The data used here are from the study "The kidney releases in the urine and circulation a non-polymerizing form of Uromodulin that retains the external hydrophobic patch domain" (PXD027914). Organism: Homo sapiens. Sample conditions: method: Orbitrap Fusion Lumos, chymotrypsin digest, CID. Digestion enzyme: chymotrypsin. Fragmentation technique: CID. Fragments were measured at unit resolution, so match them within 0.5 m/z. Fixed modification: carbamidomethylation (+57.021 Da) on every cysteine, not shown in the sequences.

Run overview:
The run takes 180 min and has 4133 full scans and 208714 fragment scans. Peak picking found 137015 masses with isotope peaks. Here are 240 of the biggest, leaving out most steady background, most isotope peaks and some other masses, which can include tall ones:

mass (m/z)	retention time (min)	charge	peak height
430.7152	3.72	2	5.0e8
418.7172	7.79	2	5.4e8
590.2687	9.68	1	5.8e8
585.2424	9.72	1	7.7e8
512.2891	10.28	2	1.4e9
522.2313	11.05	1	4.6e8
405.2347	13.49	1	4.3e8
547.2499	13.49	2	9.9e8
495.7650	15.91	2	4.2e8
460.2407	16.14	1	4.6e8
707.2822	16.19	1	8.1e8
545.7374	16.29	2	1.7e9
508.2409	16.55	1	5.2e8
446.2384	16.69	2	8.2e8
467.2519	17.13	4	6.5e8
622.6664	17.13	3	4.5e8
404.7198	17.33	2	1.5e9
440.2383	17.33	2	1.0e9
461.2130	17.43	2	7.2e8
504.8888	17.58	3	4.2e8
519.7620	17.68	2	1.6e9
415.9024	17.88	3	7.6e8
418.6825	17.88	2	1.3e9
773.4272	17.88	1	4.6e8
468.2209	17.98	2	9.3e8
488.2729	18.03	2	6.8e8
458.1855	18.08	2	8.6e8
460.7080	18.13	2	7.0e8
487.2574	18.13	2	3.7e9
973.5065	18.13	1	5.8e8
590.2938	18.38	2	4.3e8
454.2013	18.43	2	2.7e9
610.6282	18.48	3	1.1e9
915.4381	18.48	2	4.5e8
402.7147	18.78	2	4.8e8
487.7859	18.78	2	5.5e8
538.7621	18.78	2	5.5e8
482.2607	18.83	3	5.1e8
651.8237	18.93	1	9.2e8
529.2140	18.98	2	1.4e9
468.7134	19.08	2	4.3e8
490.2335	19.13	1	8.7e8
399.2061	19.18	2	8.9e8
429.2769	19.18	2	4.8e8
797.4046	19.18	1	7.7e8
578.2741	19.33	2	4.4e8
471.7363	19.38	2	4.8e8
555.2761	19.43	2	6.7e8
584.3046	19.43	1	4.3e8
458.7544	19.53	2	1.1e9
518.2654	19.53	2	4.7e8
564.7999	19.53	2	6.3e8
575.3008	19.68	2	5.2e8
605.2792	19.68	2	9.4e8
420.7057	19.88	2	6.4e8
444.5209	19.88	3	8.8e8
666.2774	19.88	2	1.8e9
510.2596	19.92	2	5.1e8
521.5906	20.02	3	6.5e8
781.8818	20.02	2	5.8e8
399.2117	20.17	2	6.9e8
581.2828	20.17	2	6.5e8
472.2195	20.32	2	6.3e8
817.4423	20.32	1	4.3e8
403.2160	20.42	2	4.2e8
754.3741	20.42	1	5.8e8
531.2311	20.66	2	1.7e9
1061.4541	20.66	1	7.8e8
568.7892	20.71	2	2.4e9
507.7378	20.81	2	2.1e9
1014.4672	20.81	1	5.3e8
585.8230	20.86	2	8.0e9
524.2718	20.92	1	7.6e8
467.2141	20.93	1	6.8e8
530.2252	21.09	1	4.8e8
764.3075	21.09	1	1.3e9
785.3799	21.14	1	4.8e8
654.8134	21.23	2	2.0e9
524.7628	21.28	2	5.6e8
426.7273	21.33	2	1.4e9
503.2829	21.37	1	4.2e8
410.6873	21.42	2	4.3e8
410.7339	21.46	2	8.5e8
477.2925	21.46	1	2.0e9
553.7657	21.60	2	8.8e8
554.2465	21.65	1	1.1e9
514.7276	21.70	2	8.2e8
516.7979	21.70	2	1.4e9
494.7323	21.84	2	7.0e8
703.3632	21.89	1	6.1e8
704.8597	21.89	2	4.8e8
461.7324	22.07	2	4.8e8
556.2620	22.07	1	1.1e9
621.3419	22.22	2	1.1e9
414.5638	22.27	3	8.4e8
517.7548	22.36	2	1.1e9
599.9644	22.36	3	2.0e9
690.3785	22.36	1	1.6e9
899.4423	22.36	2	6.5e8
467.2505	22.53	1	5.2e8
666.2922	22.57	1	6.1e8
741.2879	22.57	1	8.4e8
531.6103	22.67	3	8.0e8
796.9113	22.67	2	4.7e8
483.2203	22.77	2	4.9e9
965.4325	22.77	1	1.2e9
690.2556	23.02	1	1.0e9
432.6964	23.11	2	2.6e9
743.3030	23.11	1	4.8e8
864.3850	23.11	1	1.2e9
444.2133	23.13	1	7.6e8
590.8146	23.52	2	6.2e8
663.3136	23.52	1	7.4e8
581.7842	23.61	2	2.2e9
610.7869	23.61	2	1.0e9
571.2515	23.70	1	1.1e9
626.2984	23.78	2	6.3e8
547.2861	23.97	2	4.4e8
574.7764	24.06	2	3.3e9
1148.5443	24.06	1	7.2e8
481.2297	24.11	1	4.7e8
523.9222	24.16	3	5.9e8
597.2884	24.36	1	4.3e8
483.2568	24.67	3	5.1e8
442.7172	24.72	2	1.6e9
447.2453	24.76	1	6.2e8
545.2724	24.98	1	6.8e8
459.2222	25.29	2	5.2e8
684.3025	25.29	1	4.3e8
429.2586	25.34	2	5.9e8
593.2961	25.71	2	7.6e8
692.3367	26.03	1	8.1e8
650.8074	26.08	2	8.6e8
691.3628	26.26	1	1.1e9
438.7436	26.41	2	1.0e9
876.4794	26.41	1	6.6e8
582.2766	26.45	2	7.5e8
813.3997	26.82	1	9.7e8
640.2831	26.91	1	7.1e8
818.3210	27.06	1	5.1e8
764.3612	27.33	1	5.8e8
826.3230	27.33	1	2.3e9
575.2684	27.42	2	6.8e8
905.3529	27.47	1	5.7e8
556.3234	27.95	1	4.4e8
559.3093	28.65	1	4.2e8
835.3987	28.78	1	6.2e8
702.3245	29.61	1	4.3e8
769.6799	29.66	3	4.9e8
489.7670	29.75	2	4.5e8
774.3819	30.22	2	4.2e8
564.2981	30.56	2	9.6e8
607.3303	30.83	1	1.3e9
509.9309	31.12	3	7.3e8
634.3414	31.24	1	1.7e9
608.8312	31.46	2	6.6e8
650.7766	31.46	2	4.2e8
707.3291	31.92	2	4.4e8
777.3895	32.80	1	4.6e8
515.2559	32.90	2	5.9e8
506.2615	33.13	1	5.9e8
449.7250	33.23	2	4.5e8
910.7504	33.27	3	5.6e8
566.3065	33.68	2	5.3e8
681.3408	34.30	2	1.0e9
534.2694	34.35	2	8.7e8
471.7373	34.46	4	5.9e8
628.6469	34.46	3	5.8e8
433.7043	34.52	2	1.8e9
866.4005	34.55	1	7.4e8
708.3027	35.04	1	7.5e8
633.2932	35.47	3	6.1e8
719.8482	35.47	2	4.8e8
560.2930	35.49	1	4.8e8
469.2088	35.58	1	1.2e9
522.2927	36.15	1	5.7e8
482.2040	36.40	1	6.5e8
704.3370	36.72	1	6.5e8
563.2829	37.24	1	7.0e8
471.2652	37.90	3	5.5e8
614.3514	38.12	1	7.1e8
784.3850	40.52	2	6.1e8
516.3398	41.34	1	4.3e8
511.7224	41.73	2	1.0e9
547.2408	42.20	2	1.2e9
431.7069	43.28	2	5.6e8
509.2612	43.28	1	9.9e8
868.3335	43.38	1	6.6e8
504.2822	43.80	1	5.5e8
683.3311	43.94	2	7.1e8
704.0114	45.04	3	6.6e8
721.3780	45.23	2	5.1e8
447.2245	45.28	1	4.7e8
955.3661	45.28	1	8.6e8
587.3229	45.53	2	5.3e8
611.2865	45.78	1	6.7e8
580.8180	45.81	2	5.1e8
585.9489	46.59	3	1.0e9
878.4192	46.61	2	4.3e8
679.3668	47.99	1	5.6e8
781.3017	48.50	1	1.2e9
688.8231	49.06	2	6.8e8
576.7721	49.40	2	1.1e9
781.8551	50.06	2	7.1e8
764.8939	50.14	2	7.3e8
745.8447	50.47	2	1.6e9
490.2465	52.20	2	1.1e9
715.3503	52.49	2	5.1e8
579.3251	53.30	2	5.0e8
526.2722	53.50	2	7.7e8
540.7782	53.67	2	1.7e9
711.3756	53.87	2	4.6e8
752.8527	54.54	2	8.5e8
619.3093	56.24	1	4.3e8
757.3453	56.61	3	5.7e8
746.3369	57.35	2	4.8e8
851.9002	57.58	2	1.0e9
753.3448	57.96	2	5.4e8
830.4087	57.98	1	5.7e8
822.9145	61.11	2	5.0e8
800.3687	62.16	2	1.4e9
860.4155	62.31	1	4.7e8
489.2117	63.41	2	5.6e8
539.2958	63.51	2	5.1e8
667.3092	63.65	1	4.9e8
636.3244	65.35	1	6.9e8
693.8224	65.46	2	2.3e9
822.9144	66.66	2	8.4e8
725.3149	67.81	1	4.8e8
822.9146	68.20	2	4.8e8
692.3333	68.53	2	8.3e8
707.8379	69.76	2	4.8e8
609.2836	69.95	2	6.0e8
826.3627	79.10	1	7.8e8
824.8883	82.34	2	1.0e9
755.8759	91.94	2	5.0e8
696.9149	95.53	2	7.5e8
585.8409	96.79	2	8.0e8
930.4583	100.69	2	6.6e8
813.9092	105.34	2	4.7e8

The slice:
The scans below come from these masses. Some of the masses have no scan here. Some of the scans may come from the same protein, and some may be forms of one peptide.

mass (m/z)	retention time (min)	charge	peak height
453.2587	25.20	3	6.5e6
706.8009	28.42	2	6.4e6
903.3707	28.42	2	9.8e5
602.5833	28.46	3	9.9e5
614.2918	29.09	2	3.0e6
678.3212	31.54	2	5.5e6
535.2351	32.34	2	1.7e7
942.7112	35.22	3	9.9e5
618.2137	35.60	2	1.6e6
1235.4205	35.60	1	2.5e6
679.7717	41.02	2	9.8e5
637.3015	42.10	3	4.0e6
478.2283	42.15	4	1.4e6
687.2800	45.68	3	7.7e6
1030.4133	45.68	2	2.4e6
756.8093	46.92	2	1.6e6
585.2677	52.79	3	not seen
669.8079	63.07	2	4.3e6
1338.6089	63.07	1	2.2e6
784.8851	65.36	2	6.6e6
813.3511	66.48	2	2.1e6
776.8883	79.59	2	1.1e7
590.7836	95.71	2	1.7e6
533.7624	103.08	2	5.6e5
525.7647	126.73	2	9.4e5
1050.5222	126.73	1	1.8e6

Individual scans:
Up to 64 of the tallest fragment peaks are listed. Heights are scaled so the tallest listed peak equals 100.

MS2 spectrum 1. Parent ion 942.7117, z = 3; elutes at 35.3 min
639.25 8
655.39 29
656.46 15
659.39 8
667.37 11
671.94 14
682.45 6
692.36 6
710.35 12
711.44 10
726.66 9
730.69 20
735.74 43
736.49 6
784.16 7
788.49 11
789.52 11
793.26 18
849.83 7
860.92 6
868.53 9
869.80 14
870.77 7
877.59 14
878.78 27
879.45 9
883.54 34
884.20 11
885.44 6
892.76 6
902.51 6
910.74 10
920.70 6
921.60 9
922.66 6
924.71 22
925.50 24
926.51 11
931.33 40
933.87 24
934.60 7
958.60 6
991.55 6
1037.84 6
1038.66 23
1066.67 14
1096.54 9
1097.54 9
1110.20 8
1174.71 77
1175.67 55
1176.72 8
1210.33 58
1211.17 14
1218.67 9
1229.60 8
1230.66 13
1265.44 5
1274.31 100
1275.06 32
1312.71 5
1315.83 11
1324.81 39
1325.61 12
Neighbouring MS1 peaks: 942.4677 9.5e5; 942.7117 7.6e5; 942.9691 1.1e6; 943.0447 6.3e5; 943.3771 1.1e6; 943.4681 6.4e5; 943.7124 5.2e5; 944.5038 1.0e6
Annotated peaks: 877.59 y15 2+; 991.55 y17 2+; 958.60 b8; 1066.67 b18 2+; 1110.20 b19 2+; 1174.71 b20 2+; 1210.33 b21 2+; 1274.31 b22 2+; 1324.81 b23 2+; 883.54 b23 3+
What it could be: {"ATRLCQDIDECESGAHQCSEAQTC": 0.99}

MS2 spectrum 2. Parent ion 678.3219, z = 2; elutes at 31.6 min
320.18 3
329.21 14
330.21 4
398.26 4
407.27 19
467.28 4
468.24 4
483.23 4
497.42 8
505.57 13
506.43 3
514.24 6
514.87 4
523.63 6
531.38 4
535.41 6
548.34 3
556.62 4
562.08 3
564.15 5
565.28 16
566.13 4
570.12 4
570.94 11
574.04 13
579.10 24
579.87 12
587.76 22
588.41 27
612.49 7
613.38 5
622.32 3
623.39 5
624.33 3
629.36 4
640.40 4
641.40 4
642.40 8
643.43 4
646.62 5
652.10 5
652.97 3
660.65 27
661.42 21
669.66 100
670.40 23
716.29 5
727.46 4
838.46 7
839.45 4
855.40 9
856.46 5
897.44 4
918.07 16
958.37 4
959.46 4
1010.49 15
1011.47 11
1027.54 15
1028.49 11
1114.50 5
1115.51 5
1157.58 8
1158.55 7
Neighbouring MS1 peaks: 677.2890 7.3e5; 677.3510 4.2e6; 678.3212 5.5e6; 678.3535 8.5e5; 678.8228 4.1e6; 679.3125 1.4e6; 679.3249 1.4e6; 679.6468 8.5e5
Annotated peaks: 329.21 y2; 629.36 y5; 716.29 y6; 958.37 y9; 1114.50 y10; 398.26 b3; 640.40 b6; 727.46 b7; 855.40 b8; 1027.54 b10; 587.76 b11 2+; 483.23 y4-H2O; 622.32 b6-H2O; 623.39 b6-NH3; 838.46 b8-NH3; 1010.49 b10-NH3; 1157.58 b11-NH3; 669.66 precursor-H2O 2+; 839.45 b8-NH3 iso1; 856.46 b8 iso1; 1011.47 b10-NH3 iso1; 1028.49 b10 iso1; 1158.55 b11-NH3 iso1
What it could be: {"QIRAGNSQGDFY": 0.99}

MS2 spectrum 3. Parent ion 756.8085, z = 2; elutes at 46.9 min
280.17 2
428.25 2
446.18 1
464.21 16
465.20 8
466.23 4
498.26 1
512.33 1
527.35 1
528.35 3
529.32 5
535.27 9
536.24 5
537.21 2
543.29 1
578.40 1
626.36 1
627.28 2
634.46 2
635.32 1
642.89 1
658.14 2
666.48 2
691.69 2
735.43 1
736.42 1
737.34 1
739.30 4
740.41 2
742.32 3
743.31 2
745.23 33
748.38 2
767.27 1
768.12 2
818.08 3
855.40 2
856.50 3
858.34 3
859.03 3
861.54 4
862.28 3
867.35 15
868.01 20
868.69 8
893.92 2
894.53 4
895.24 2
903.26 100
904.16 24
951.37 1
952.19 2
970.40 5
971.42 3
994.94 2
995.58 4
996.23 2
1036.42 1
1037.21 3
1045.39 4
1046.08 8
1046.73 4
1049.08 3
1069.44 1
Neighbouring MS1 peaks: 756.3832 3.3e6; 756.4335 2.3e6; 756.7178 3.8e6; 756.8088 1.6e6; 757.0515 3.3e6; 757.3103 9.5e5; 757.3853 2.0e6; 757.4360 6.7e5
Annotated peaks: 742.32 y5; 428.25 y6 2+; 970.40 y7; 535.27 y8 2+; 658.14 b6; 858.34 a8; 743.31 y5 iso1; 971.42 y7 iso1
What it could be: {"GPECVDIDECRY": 0.90}

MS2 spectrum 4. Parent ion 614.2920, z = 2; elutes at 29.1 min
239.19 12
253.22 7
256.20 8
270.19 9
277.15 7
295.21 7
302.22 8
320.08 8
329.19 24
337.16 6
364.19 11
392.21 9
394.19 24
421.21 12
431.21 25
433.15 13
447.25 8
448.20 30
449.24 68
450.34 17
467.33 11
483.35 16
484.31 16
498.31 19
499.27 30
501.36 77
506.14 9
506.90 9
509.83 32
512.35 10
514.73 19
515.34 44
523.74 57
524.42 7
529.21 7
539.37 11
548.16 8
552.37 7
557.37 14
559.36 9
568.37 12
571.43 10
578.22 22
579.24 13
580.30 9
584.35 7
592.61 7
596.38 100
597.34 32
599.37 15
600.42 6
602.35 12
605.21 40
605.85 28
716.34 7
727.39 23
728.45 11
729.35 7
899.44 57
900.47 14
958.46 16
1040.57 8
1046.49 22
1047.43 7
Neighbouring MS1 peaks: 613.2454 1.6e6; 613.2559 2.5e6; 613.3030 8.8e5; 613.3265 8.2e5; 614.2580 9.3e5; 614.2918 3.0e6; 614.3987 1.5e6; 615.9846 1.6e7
Relative to scan 2, the neutral mass is about 128.06 Da lighter. Recurring here: scan 2's y2, y6 and y9. Moved by the same mass: that scan's b3 to 270.19 (b2 here), b6 to 512.35 (b5 here), b7 to 599.37 (b6 here), b8 to 727.39 (b7 here), b10 to 899.44 (b9 here).
Annotated peaks: 329.19 y2; 501.36 y4; 716.34 y6; 958.46 y9; 270.19 b2; 512.35 b5; 599.37 b6; 727.39 b7; 899.44 b9; 1046.49 b10; 523.74 b10 2+; 253.22 b2-NH3; 605.21 precursor-H2O 2+; 600.42 b6 iso1; 728.45 b7 iso1; 900.47 b9 iso1; 1047.43 b10 iso1
What it could be: {"IRAGNSQGDFY": 0.99}

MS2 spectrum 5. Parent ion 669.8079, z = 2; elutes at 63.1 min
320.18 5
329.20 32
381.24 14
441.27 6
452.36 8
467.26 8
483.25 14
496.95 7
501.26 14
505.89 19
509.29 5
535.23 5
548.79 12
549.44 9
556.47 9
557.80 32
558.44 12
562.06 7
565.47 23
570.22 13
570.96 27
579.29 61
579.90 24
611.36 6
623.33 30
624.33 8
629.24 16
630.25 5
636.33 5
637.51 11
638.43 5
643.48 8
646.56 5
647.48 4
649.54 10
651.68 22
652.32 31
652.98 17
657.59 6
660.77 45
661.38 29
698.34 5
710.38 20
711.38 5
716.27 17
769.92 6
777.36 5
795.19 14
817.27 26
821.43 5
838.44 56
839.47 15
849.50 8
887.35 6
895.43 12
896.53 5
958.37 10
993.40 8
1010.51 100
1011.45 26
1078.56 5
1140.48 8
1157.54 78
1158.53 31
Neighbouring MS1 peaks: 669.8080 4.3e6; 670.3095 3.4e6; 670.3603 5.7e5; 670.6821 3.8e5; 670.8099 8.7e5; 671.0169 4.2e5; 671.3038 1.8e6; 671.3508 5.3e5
Compared with scan 2, this peptide measures about 17.03 Da lighter. Shared peaks include scan 2's y2, y5, y6 and y9. Shifted by that mass: that scan's b3 to 381.24, b6 to 623.33, b7 to 710.38, b8 to 838.44, b10 to 1010.51.
Annotated peaks: 329.20 y2; 501.26 y4; 629.24 y5; 716.27 y6; 887.35 y8; 958.37 y9; 557.80 y10 2+; 381.24 b3; 452.36 b4; 509.29 b5; 623.33 b6; 710.38 b7; 838.44 b8; 895.43 b9; 1010.51 b10; 505.89 b10 2+; 1157.54 b11; 579.29 b11 2+; 483.25 y4-H2O; 698.34 y6-H2O; 548.79 y10-H2O 2+; 821.43 b8-NH3; 993.40 b10-NH3; 1140.48 b11-NH3; 660.77 precursor-H2O 2+; 624.33 b6 iso1; 630.25 y5 iso1; 711.38 b7 iso1; 839.47 b8 iso1; 896.53 b9 iso1; 1011.45 b10 iso1; 1158.53 b11 iso1
What it could be: {"[Gln->pyro-Glu]-QIRAGNSQGDFY": 0.99}

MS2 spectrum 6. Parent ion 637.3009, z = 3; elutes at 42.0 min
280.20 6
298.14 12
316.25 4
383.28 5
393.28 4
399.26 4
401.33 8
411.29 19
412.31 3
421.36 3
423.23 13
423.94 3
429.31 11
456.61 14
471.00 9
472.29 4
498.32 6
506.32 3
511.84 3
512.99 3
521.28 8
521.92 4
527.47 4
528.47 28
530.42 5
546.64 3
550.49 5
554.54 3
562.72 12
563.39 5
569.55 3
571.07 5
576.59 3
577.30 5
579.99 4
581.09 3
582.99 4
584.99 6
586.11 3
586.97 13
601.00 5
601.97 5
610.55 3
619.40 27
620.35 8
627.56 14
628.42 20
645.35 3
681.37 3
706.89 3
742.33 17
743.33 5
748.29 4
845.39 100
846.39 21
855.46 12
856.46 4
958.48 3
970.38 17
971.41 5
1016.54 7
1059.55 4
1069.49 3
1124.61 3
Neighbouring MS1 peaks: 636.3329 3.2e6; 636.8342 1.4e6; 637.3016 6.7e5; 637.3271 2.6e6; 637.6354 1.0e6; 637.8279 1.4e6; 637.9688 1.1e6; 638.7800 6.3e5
Annotated peaks: 498.32 y3; 742.33 y5; 855.46 y6; 970.38 y7; 1069.49 y8; 421.36 b7 2+; 471.00 b8 2+; 528.47 b9 2+; 584.99 b10 2+; 706.89 b12 2+; 743.33 y5 iso1; 856.46 y6 iso1; 971.41 y7 iso1
What it could be: {"RKIGPECVDIDECRY": 0.99}

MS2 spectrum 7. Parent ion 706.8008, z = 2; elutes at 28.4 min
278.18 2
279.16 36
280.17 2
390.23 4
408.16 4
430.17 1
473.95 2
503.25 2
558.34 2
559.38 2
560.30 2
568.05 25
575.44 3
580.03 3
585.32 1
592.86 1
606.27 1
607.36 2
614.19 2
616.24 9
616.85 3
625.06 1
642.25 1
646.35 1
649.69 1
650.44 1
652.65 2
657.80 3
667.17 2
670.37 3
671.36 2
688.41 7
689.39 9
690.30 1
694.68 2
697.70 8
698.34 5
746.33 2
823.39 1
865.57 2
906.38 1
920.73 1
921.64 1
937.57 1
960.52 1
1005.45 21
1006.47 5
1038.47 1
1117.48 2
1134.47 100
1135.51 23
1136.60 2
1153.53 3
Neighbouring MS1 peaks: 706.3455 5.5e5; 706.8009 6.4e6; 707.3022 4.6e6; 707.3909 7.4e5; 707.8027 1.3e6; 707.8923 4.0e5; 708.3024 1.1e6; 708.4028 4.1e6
Annotated peaks: 279.16 y2; 408.16 y3; 667.17 y5; 1153.53 y9; 746.33 b6; 906.38 b7; 1005.45 b8; 1134.47 b9; 568.05 b9 2+; 616.24 b10 2+; 390.23 y3-H2O; 1117.48 b9-NH3; 697.70 precursor-H2O 2+; 1006.47 b8 iso1
What it could be: {"CVDTNRCVEPY": 0.99}

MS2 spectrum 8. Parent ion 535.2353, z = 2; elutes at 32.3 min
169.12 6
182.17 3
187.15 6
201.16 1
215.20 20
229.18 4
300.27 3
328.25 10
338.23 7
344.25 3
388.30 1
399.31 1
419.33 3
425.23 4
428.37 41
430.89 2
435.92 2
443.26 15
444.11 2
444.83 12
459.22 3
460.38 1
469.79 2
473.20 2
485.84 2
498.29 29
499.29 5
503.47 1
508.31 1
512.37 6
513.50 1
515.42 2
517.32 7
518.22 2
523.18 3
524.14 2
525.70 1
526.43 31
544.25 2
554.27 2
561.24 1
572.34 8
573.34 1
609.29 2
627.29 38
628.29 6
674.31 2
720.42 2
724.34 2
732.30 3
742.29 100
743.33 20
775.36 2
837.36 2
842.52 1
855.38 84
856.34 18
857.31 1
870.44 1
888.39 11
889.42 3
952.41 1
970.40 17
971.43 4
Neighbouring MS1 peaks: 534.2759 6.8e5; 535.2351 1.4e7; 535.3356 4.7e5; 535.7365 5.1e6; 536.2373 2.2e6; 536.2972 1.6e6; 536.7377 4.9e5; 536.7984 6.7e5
Relative to scan 3, this peptide measures about 443.15 Da lighter. Recurring here: that scan's y5, y6 2+ and y7. Moved by the same mass: that scan's b6 to 215.20 (b2 here).
Annotated peaks: 182.17 y1; 338.23 y2; 498.29 y3; 627.29 y4; 742.29 y5; 855.38 y6; 428.37 y6 2+; 970.40 y7; 485.84 y7 2+; 215.20 b2; 328.25 b3; 443.26 b4; 572.34 b5; 732.30 b6; 888.39 b7; 444.83 b7 2+; 609.29 y4-H2O; 724.34 y5-H2O; 837.36 y6-H2O; 425.23 b4-H2O; 554.27 b5-H2O; 187.15 a2; 300.27 a3; 526.43 precursor-H2O 2+; 444.11 b4 iso1; 499.29 y3 iso1; 573.34 b5 iso1; 628.29 y4 iso1; 743.33 y5 iso1; 856.34 y6 iso1; 889.42 b7 iso1; 971.43 y7 iso1
What it could be: {"VDIDECRY": 0.99}

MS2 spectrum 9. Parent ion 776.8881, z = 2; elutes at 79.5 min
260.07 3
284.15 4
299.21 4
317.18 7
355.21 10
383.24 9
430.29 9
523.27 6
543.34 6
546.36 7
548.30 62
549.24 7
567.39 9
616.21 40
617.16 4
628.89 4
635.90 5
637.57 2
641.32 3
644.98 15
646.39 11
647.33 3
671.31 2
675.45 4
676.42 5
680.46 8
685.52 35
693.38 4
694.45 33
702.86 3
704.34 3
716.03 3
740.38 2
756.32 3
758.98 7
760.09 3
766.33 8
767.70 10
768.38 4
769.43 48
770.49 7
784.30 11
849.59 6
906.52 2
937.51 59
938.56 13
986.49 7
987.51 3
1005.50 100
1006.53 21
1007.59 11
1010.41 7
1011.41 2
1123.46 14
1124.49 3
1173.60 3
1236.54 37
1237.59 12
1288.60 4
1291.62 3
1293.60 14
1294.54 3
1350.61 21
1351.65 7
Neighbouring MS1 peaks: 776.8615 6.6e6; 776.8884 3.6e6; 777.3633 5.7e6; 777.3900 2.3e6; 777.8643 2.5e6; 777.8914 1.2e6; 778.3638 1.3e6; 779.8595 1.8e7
Annotated peaks: 548.30 y5; 906.52 b8; 1005.50 b9; 1173.60 b11; 1288.60 b12; 644.98 b12 2+; 694.45 b13 2+; 430.29 b4-NH3; 767.70 precursor-H2O 2+; 549.24 y5 iso1; 1006.53 b9 iso1
What it could be: {"MTITSERSVPADVF": 0.90}

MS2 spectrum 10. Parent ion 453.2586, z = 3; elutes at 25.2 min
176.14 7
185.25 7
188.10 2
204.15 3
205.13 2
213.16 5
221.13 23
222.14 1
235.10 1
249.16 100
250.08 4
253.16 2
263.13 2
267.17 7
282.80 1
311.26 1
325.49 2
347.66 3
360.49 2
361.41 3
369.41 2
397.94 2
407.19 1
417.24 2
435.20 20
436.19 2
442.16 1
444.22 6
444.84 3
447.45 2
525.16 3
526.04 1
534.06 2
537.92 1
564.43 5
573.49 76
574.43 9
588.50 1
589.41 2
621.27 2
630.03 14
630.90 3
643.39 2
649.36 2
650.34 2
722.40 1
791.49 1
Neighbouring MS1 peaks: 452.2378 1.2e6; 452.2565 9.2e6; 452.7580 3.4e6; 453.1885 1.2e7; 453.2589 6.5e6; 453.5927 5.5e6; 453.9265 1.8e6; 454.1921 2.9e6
Annotated peaks: 573.49 y10 2+; 630.03 y11 2+; 213.16 b2; 221.13 b4 2+; 397.94 b8 2+; 185.25 a2; 447.45 precursor-H2O 3+
What it could be: {"VLARPVTGPREY": 0.99}

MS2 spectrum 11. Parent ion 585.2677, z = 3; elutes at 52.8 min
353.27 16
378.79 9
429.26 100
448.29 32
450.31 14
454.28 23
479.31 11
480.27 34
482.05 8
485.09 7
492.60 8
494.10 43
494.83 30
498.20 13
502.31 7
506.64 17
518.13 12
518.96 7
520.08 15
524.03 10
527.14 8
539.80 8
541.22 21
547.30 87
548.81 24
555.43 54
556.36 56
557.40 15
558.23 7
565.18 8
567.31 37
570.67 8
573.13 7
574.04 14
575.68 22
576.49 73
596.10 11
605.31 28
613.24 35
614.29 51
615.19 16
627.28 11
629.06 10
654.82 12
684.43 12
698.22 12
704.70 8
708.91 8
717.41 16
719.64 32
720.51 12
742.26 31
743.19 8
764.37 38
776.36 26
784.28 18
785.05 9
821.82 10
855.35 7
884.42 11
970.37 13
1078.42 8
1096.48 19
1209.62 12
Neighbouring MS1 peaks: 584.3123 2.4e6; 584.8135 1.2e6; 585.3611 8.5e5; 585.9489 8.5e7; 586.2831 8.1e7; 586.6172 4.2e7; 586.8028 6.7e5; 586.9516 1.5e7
Relative to scan 6, this peptide measures about 156.10 Da lighter. Shared peaks include that scan's y3, y5, y6 and y7. Shifted by that mass, divided by the ion's charge: that scan's b9 2+ to 450.31 (b8 2+ here), b10 2+ to 506.64 (b9 2+ here), b12 2+ to 629.06 (b11 2+ here).
Annotated peaks: 498.20 y3; 627.28 y4; 742.26 y5; 855.35 y6; 970.37 y7; 784.28 b7; 450.31 b8 2+; 506.64 b9 2+; 629.06 b11 2+; 708.91 b12 2+; 480.27 y3-H2O; 555.43 b10-H2O 2+; 743.19 y5 iso1
What it could be: {"KIGPECVDIDECRY": 0.90}

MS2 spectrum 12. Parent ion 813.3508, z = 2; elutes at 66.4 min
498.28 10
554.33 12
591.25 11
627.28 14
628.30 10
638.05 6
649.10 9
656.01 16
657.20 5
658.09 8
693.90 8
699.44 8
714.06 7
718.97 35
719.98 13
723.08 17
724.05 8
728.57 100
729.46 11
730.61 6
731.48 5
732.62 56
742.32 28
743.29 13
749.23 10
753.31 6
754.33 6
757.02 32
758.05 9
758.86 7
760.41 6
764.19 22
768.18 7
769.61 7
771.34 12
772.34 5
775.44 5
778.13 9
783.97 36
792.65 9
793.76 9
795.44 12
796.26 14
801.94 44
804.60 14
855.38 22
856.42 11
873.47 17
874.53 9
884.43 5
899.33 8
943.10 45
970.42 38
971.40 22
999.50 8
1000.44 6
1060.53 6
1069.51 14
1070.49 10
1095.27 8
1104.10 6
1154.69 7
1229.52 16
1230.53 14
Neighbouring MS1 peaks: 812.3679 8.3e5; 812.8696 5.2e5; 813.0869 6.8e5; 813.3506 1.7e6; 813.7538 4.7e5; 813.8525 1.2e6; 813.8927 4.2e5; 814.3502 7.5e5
Against scan 3, this peptide measures about 113.08 Da heavier. Recurring here: scan 3's y5 and y7. Shifted by that mass: that scan's b6 to 771.34 (b7 here).
Annotated peaks: 498.28 y3; 627.28 y4; 742.32 y5; 855.38 y6; 970.42 y7; 1069.51 y8; 1229.52 y9; 728.57 y11 2+; 757.02 y12 2+; 771.34 b7; 884.43 b8; 999.50 b9; 753.31 b7-H2O; 804.60 precursor-H2O 2+; 743.29 y5 iso1; 772.34 b7 iso1; 856.42 y6 iso1; 971.40 y7 iso1; 1000.44 b9 iso1; 1070.49 y8 iso1; 1230.53 y9 iso1
What it could be: {"IGPECVDIDECRY": 0.99}

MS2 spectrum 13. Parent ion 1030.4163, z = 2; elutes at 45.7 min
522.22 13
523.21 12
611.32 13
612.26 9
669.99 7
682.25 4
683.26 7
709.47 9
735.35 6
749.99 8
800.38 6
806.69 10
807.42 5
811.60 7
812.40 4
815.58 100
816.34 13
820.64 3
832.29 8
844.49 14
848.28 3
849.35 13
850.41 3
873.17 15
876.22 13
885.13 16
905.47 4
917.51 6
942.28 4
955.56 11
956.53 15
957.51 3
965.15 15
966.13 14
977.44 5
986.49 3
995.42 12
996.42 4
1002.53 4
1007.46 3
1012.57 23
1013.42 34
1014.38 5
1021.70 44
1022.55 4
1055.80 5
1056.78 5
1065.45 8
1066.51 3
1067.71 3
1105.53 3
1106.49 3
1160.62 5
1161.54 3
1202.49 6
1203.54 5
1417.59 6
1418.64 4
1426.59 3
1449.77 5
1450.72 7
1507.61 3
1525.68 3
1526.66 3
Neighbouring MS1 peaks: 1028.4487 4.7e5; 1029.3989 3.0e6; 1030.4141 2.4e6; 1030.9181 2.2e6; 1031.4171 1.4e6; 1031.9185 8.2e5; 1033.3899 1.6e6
Annotated peaks: 905.47 y7; 1065.45 y8; 1202.49 y9; 1417.59 y11; 709.47 y11 2+; 815.58 y13 2+; 873.17 y14 2+; 995.42 b8; 1426.59 b11; 1525.68 b12; 885.13 b14 2+; 965.15 b15 2+; 977.44 b8-H2O; 1507.61 b12-H2O; 1021.70 precursor-H2O 2+; 996.42 b8 iso1; 1066.51 y8 iso1; 1203.54 y9 iso1; 1418.64 y11 iso1; 1526.66 b12 iso1
What it could be: {"EWDPDSQHCRDVNECL": 0.99}

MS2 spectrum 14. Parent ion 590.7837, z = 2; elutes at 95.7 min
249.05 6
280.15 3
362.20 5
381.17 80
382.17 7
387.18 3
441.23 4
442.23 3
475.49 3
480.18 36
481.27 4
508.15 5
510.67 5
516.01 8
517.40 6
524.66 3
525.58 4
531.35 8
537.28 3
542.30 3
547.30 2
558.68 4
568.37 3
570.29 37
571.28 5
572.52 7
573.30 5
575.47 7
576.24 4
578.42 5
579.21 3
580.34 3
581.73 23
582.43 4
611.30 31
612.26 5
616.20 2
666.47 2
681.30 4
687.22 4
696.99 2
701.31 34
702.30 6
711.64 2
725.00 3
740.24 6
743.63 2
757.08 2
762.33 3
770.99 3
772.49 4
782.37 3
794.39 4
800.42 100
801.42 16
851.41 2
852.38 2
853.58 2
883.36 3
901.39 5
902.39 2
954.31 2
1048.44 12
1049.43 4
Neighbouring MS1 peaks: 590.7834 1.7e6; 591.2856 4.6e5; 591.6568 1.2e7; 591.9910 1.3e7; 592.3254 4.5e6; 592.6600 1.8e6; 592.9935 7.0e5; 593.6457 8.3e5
Annotated peaks: 280.15 y2; 381.17 y3; 480.18 y4; 611.30 y5; 740.24 y6; 441.23 b4; 570.29 b5; 701.31 b6; 800.42 b7; 901.39 b8; 1048.44 b9; 782.37 b7-H2O; 883.36 b8-H2O; 542.30 a5; 581.73 precursor-H2O 2+; 382.17 y3 iso1; 481.27 y4 iso1; 571.28 b5 iso1; 612.26 y5 iso1; 702.30 b6 iso1; 801.42 b7 iso1; 902.39 b8 iso1; 1049.43 b9 iso1
What it could be: {"VLDLEMVTM[Oxidation]N": 0.99}

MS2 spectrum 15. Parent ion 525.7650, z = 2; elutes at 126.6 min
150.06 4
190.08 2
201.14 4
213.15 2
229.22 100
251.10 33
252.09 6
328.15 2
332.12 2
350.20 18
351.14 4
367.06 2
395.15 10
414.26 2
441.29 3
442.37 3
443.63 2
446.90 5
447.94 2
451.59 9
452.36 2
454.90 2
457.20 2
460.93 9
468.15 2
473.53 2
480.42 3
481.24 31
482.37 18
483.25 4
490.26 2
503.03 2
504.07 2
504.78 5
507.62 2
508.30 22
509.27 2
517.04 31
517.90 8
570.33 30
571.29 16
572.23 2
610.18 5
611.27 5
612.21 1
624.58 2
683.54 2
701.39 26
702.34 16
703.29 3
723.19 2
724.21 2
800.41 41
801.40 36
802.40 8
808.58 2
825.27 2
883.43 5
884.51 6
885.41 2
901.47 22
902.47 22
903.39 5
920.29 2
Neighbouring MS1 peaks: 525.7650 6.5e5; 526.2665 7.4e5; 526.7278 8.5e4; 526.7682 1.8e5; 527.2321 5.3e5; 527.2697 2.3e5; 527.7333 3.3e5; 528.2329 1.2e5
Compared with scan 14, this peptide measures about 130.04 Da lighter. The peaks in common include that scan's b4, b5, b6, b7 and b8. Moved by the same mass: that scan's y2 to 150.06 (y1 here), y3 to 251.10 (y2 here), y4 to 350.20 (y3 here), y5 to 481.24 (y4 here), y6 to 610.18 (y5 here).
Annotated peaks: 150.06 y1; 251.10 y2; 350.20 y3; 481.24 y4; 610.18 y5; 213.15 b2; 328.15 b3; 441.29 b4; 570.33 b5; 701.39 b6; 800.41 b7; 901.47 b8; 883.43 b8-H2O; 517.04 precursor-H2O 2+; 351.14 y3 iso1
What it could be: {"VLDLEMVTM": 0.99}

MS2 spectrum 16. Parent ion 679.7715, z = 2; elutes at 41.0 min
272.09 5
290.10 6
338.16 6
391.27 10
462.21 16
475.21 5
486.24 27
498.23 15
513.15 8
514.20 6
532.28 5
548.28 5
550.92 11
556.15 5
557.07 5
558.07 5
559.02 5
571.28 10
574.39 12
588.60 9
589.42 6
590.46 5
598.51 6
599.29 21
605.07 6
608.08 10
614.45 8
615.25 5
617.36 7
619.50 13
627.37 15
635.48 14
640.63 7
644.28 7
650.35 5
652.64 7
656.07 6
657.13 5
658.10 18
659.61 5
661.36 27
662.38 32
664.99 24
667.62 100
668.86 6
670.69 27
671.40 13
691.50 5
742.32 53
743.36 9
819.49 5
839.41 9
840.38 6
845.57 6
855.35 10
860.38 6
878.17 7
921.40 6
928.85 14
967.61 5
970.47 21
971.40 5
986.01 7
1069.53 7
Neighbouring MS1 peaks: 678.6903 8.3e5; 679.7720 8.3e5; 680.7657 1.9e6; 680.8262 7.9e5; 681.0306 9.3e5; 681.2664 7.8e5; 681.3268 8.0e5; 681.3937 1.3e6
Compared with scan 12, this peptide measures about 267.16 Da lighter. Recurring here: scan 12's y3, y4, y5, y6, y7 and y8. Moved by the same mass: scan 12's b8 to 617.36 (b5 here).
Annotated peaks: 338.16 y2; 498.23 y3; 627.37 y4; 742.32 y5; 855.35 y6; 970.47 y7; 1069.53 y8; 290.10 b2; 617.36 b5; 272.09 b2-H2O; 486.24 b4-H2O; 599.29 b5-H2O; 670.69 precursor-H2O 2+; 743.36 y5 iso1; 971.40 y7 iso1
What it could be: {"ECVDIDECRY": 0.99}

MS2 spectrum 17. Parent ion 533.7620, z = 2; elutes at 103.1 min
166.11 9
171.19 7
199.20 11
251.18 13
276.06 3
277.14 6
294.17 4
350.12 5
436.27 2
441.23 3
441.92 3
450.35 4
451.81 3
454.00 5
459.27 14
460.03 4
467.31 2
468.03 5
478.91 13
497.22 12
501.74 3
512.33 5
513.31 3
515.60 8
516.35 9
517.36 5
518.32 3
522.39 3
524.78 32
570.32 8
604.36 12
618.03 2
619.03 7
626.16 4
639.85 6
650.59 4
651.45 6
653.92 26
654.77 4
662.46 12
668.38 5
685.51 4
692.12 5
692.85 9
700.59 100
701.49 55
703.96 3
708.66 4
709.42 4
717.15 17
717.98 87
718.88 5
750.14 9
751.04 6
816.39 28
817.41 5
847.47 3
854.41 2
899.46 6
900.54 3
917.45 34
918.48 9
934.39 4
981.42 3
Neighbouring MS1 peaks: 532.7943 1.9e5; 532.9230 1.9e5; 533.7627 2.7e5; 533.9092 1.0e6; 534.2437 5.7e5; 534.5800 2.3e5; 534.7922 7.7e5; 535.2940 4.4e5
Compared with scan 15, this peptide measures about 15.99 Da heavier. Recurring here: that scan's b4, b5, y2 and y3. Shifted by that mass: scan 15's b7 to 816.39, b8 to 917.45, y4 to 497.22, y5 to 626.16.
Annotated peaks: 251.18 y2; 350.12 y3; 497.22 y4; 626.16 y5; 854.41 y7; 441.23 b4; 570.32 b5; 816.39 b7; 917.45 b8; 899.46 b8-H2O; 524.78 precursor-H2O 2+; 817.41 b7 iso1; 900.54 b8-H2O iso1; 918.48 b8 iso1
What it could be: {"VLDLEM[Oxidation]VTM": 0.99}

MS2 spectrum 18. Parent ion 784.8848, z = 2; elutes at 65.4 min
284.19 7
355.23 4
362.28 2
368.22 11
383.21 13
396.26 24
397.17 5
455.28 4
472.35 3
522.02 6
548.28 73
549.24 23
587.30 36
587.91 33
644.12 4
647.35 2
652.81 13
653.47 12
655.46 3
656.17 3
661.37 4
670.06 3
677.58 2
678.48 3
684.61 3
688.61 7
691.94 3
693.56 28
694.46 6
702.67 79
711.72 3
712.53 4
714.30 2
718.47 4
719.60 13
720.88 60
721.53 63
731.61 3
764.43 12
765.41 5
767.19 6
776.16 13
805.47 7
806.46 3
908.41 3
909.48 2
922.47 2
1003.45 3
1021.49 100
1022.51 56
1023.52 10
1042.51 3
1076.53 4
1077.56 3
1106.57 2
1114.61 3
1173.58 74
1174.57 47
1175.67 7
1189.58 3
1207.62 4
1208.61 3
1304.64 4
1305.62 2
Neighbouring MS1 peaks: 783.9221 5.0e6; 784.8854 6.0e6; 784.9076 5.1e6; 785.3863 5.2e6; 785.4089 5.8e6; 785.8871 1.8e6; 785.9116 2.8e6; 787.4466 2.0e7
Against scan 9, this peptide measures about 15.99 Da heavier. Shared peaks include scan 9's y5. Shifted by that mass, divided by the ion's charge: scan 9's b8 to 922.47, b9 to 1021.49, b12 to 1304.64, b12 2+ to 652.81.
Annotated peaks: 548.28 y5; 647.35 y6; 1106.57 y10; 1207.62 y11; 922.47 b8; 1021.49 b9; 1304.64 b12; 652.81 b12 2+; 661.37 b6-H2O; 1003.45 b9-H2O; 693.56 b13-H2O 2+; 702.67 b13 2+ or y13-H2O 2+; 776.16 precursor-H2O 2+; 549.24 y5 iso1; 1022.51 b9 iso1; 1208.61 y11 iso1; 1305.62 b12 iso1
What it could be: {"M[Oxidation]TITSERSVPADVF": 0.99}

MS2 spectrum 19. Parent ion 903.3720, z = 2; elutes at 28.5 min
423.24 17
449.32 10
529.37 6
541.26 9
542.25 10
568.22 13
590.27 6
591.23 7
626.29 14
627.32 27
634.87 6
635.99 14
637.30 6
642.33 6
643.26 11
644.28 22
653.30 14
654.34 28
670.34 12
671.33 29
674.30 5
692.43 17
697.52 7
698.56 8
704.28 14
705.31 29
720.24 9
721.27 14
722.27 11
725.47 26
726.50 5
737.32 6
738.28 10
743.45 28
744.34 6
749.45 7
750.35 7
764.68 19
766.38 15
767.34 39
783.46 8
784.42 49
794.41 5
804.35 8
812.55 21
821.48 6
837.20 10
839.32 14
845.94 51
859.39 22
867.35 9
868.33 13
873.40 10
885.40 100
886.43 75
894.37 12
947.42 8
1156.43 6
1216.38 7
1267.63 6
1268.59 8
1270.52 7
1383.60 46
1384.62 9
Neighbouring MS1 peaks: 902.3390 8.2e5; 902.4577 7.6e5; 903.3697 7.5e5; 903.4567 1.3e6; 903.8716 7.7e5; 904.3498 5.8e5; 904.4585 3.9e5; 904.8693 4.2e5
Annotated peaks: 423.24 y4; 947.42 y8; 845.94 y14 2+; 529.37 b4; 859.39 b7; 1156.43 b9; 1270.52 b10; 635.99 b10 2+; 1383.60 b11; 692.43 b11 2+; 894.37 precursor-H2O 2+; 1384.62 b11 iso1
What it could be: {"DCRPSQDCHNLPGSY": 0.99}

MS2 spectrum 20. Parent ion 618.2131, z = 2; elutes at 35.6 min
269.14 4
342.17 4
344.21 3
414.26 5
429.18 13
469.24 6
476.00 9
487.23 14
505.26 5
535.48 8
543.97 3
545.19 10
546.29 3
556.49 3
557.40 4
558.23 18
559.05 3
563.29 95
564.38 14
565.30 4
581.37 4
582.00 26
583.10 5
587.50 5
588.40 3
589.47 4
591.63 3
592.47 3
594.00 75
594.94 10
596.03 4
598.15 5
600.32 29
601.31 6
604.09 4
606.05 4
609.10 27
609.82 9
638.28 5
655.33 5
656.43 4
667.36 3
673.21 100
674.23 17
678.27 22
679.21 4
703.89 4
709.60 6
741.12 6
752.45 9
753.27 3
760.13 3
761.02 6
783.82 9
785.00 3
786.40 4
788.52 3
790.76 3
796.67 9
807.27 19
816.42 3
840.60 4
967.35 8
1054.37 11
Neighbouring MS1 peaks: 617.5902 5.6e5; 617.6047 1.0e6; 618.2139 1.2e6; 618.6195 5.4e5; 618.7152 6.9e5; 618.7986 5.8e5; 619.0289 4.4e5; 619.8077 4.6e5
Annotated peaks: 269.14 y2; 429.18 y3; 558.23 y4; 673.21 y5; 786.40 y6; 563.29 b5; 678.27 b6; 807.27 b7; 967.35 b8; 1054.37 b9; 655.33 y5-H2O; 545.19 b5-H2O; 609.10 precursor-H2O 2+; 546.29 b5-H2O iso1; 559.05 y4 iso1; 564.38 b5 iso1; 674.23 y5 iso1; 679.21 b6 iso1
What it could be: {"SCSDIDECSY": 0.99}

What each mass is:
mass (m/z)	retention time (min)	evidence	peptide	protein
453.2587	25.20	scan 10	VLARPVTGPREY	EFEMP2
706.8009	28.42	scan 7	CVDTNRCVEPY	EFEMP2
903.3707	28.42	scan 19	DCRPSQDCHNLPGSY	EFEMP2
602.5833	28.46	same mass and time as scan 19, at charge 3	DCRPSQDCHNLPGSY	EFEMP2
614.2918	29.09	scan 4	IRAGNSQGDFY	EFEMP2
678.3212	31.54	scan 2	QIRAGNSQGDFY	EFEMP2
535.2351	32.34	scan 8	VDIDECRY	EFEMP2
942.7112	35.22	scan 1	ATRLCQDIDECESGAHQCSEAQTC	EFEMP2
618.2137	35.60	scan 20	SCSDIDECSY	EFEMP2
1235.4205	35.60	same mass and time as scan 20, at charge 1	SCSDIDECSY	EFEMP2
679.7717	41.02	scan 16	ECVDIDECRY	EFEMP2
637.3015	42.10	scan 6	RKIGPECVDIDECRY	EFEMP2
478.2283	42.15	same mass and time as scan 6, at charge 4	RKIGPECVDIDECRY	EFEMP2
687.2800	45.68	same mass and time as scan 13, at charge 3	EWDPDSQHCRDVNECL	EFEMP2
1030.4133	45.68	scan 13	EWDPDSQHCRDVNECL	EFEMP2
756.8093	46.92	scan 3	GPECVDIDECRY	EFEMP2
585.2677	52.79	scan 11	KIGPECVDIDECRY	EFEMP2
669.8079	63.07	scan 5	[Gln->pyro-Glu]-QIRAGNSQGDFY	EFEMP2
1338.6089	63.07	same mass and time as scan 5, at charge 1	[Gln->pyro-Glu]-QIRAGNSQGDFY	EFEMP2
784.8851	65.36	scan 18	M[Oxidation]TITSERSVPADVF	EFEMP2
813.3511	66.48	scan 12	IGPECVDIDECRY	EFEMP2
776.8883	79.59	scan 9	MTITSERSVPADVF	EFEMP2
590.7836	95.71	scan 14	VLDLEMVTM[Oxidation]N	EFEMP2
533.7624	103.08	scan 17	VLDLEM[Oxidation]VTM	EFEMP2
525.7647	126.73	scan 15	VLDLEMVTM	EFEMP2
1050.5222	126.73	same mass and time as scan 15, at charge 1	VLDLEMVTM	EFEMP2

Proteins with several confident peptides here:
- Scans 1, 2, 3, 4, 5, 6, 7, 8, 9, 10, 11, 12, 13, 14, 15, 16, 17, 18, 19 and 20: 17 peptides of EGF-containing fibulin-like extracellular matrix protein 2 (EFEMP2, O95967). These scans cover residues 44-59, 133-147, 156-170, 240-249, 277-300, 309-319, 348-361, 377-388 and 400-421 of its 443 residues.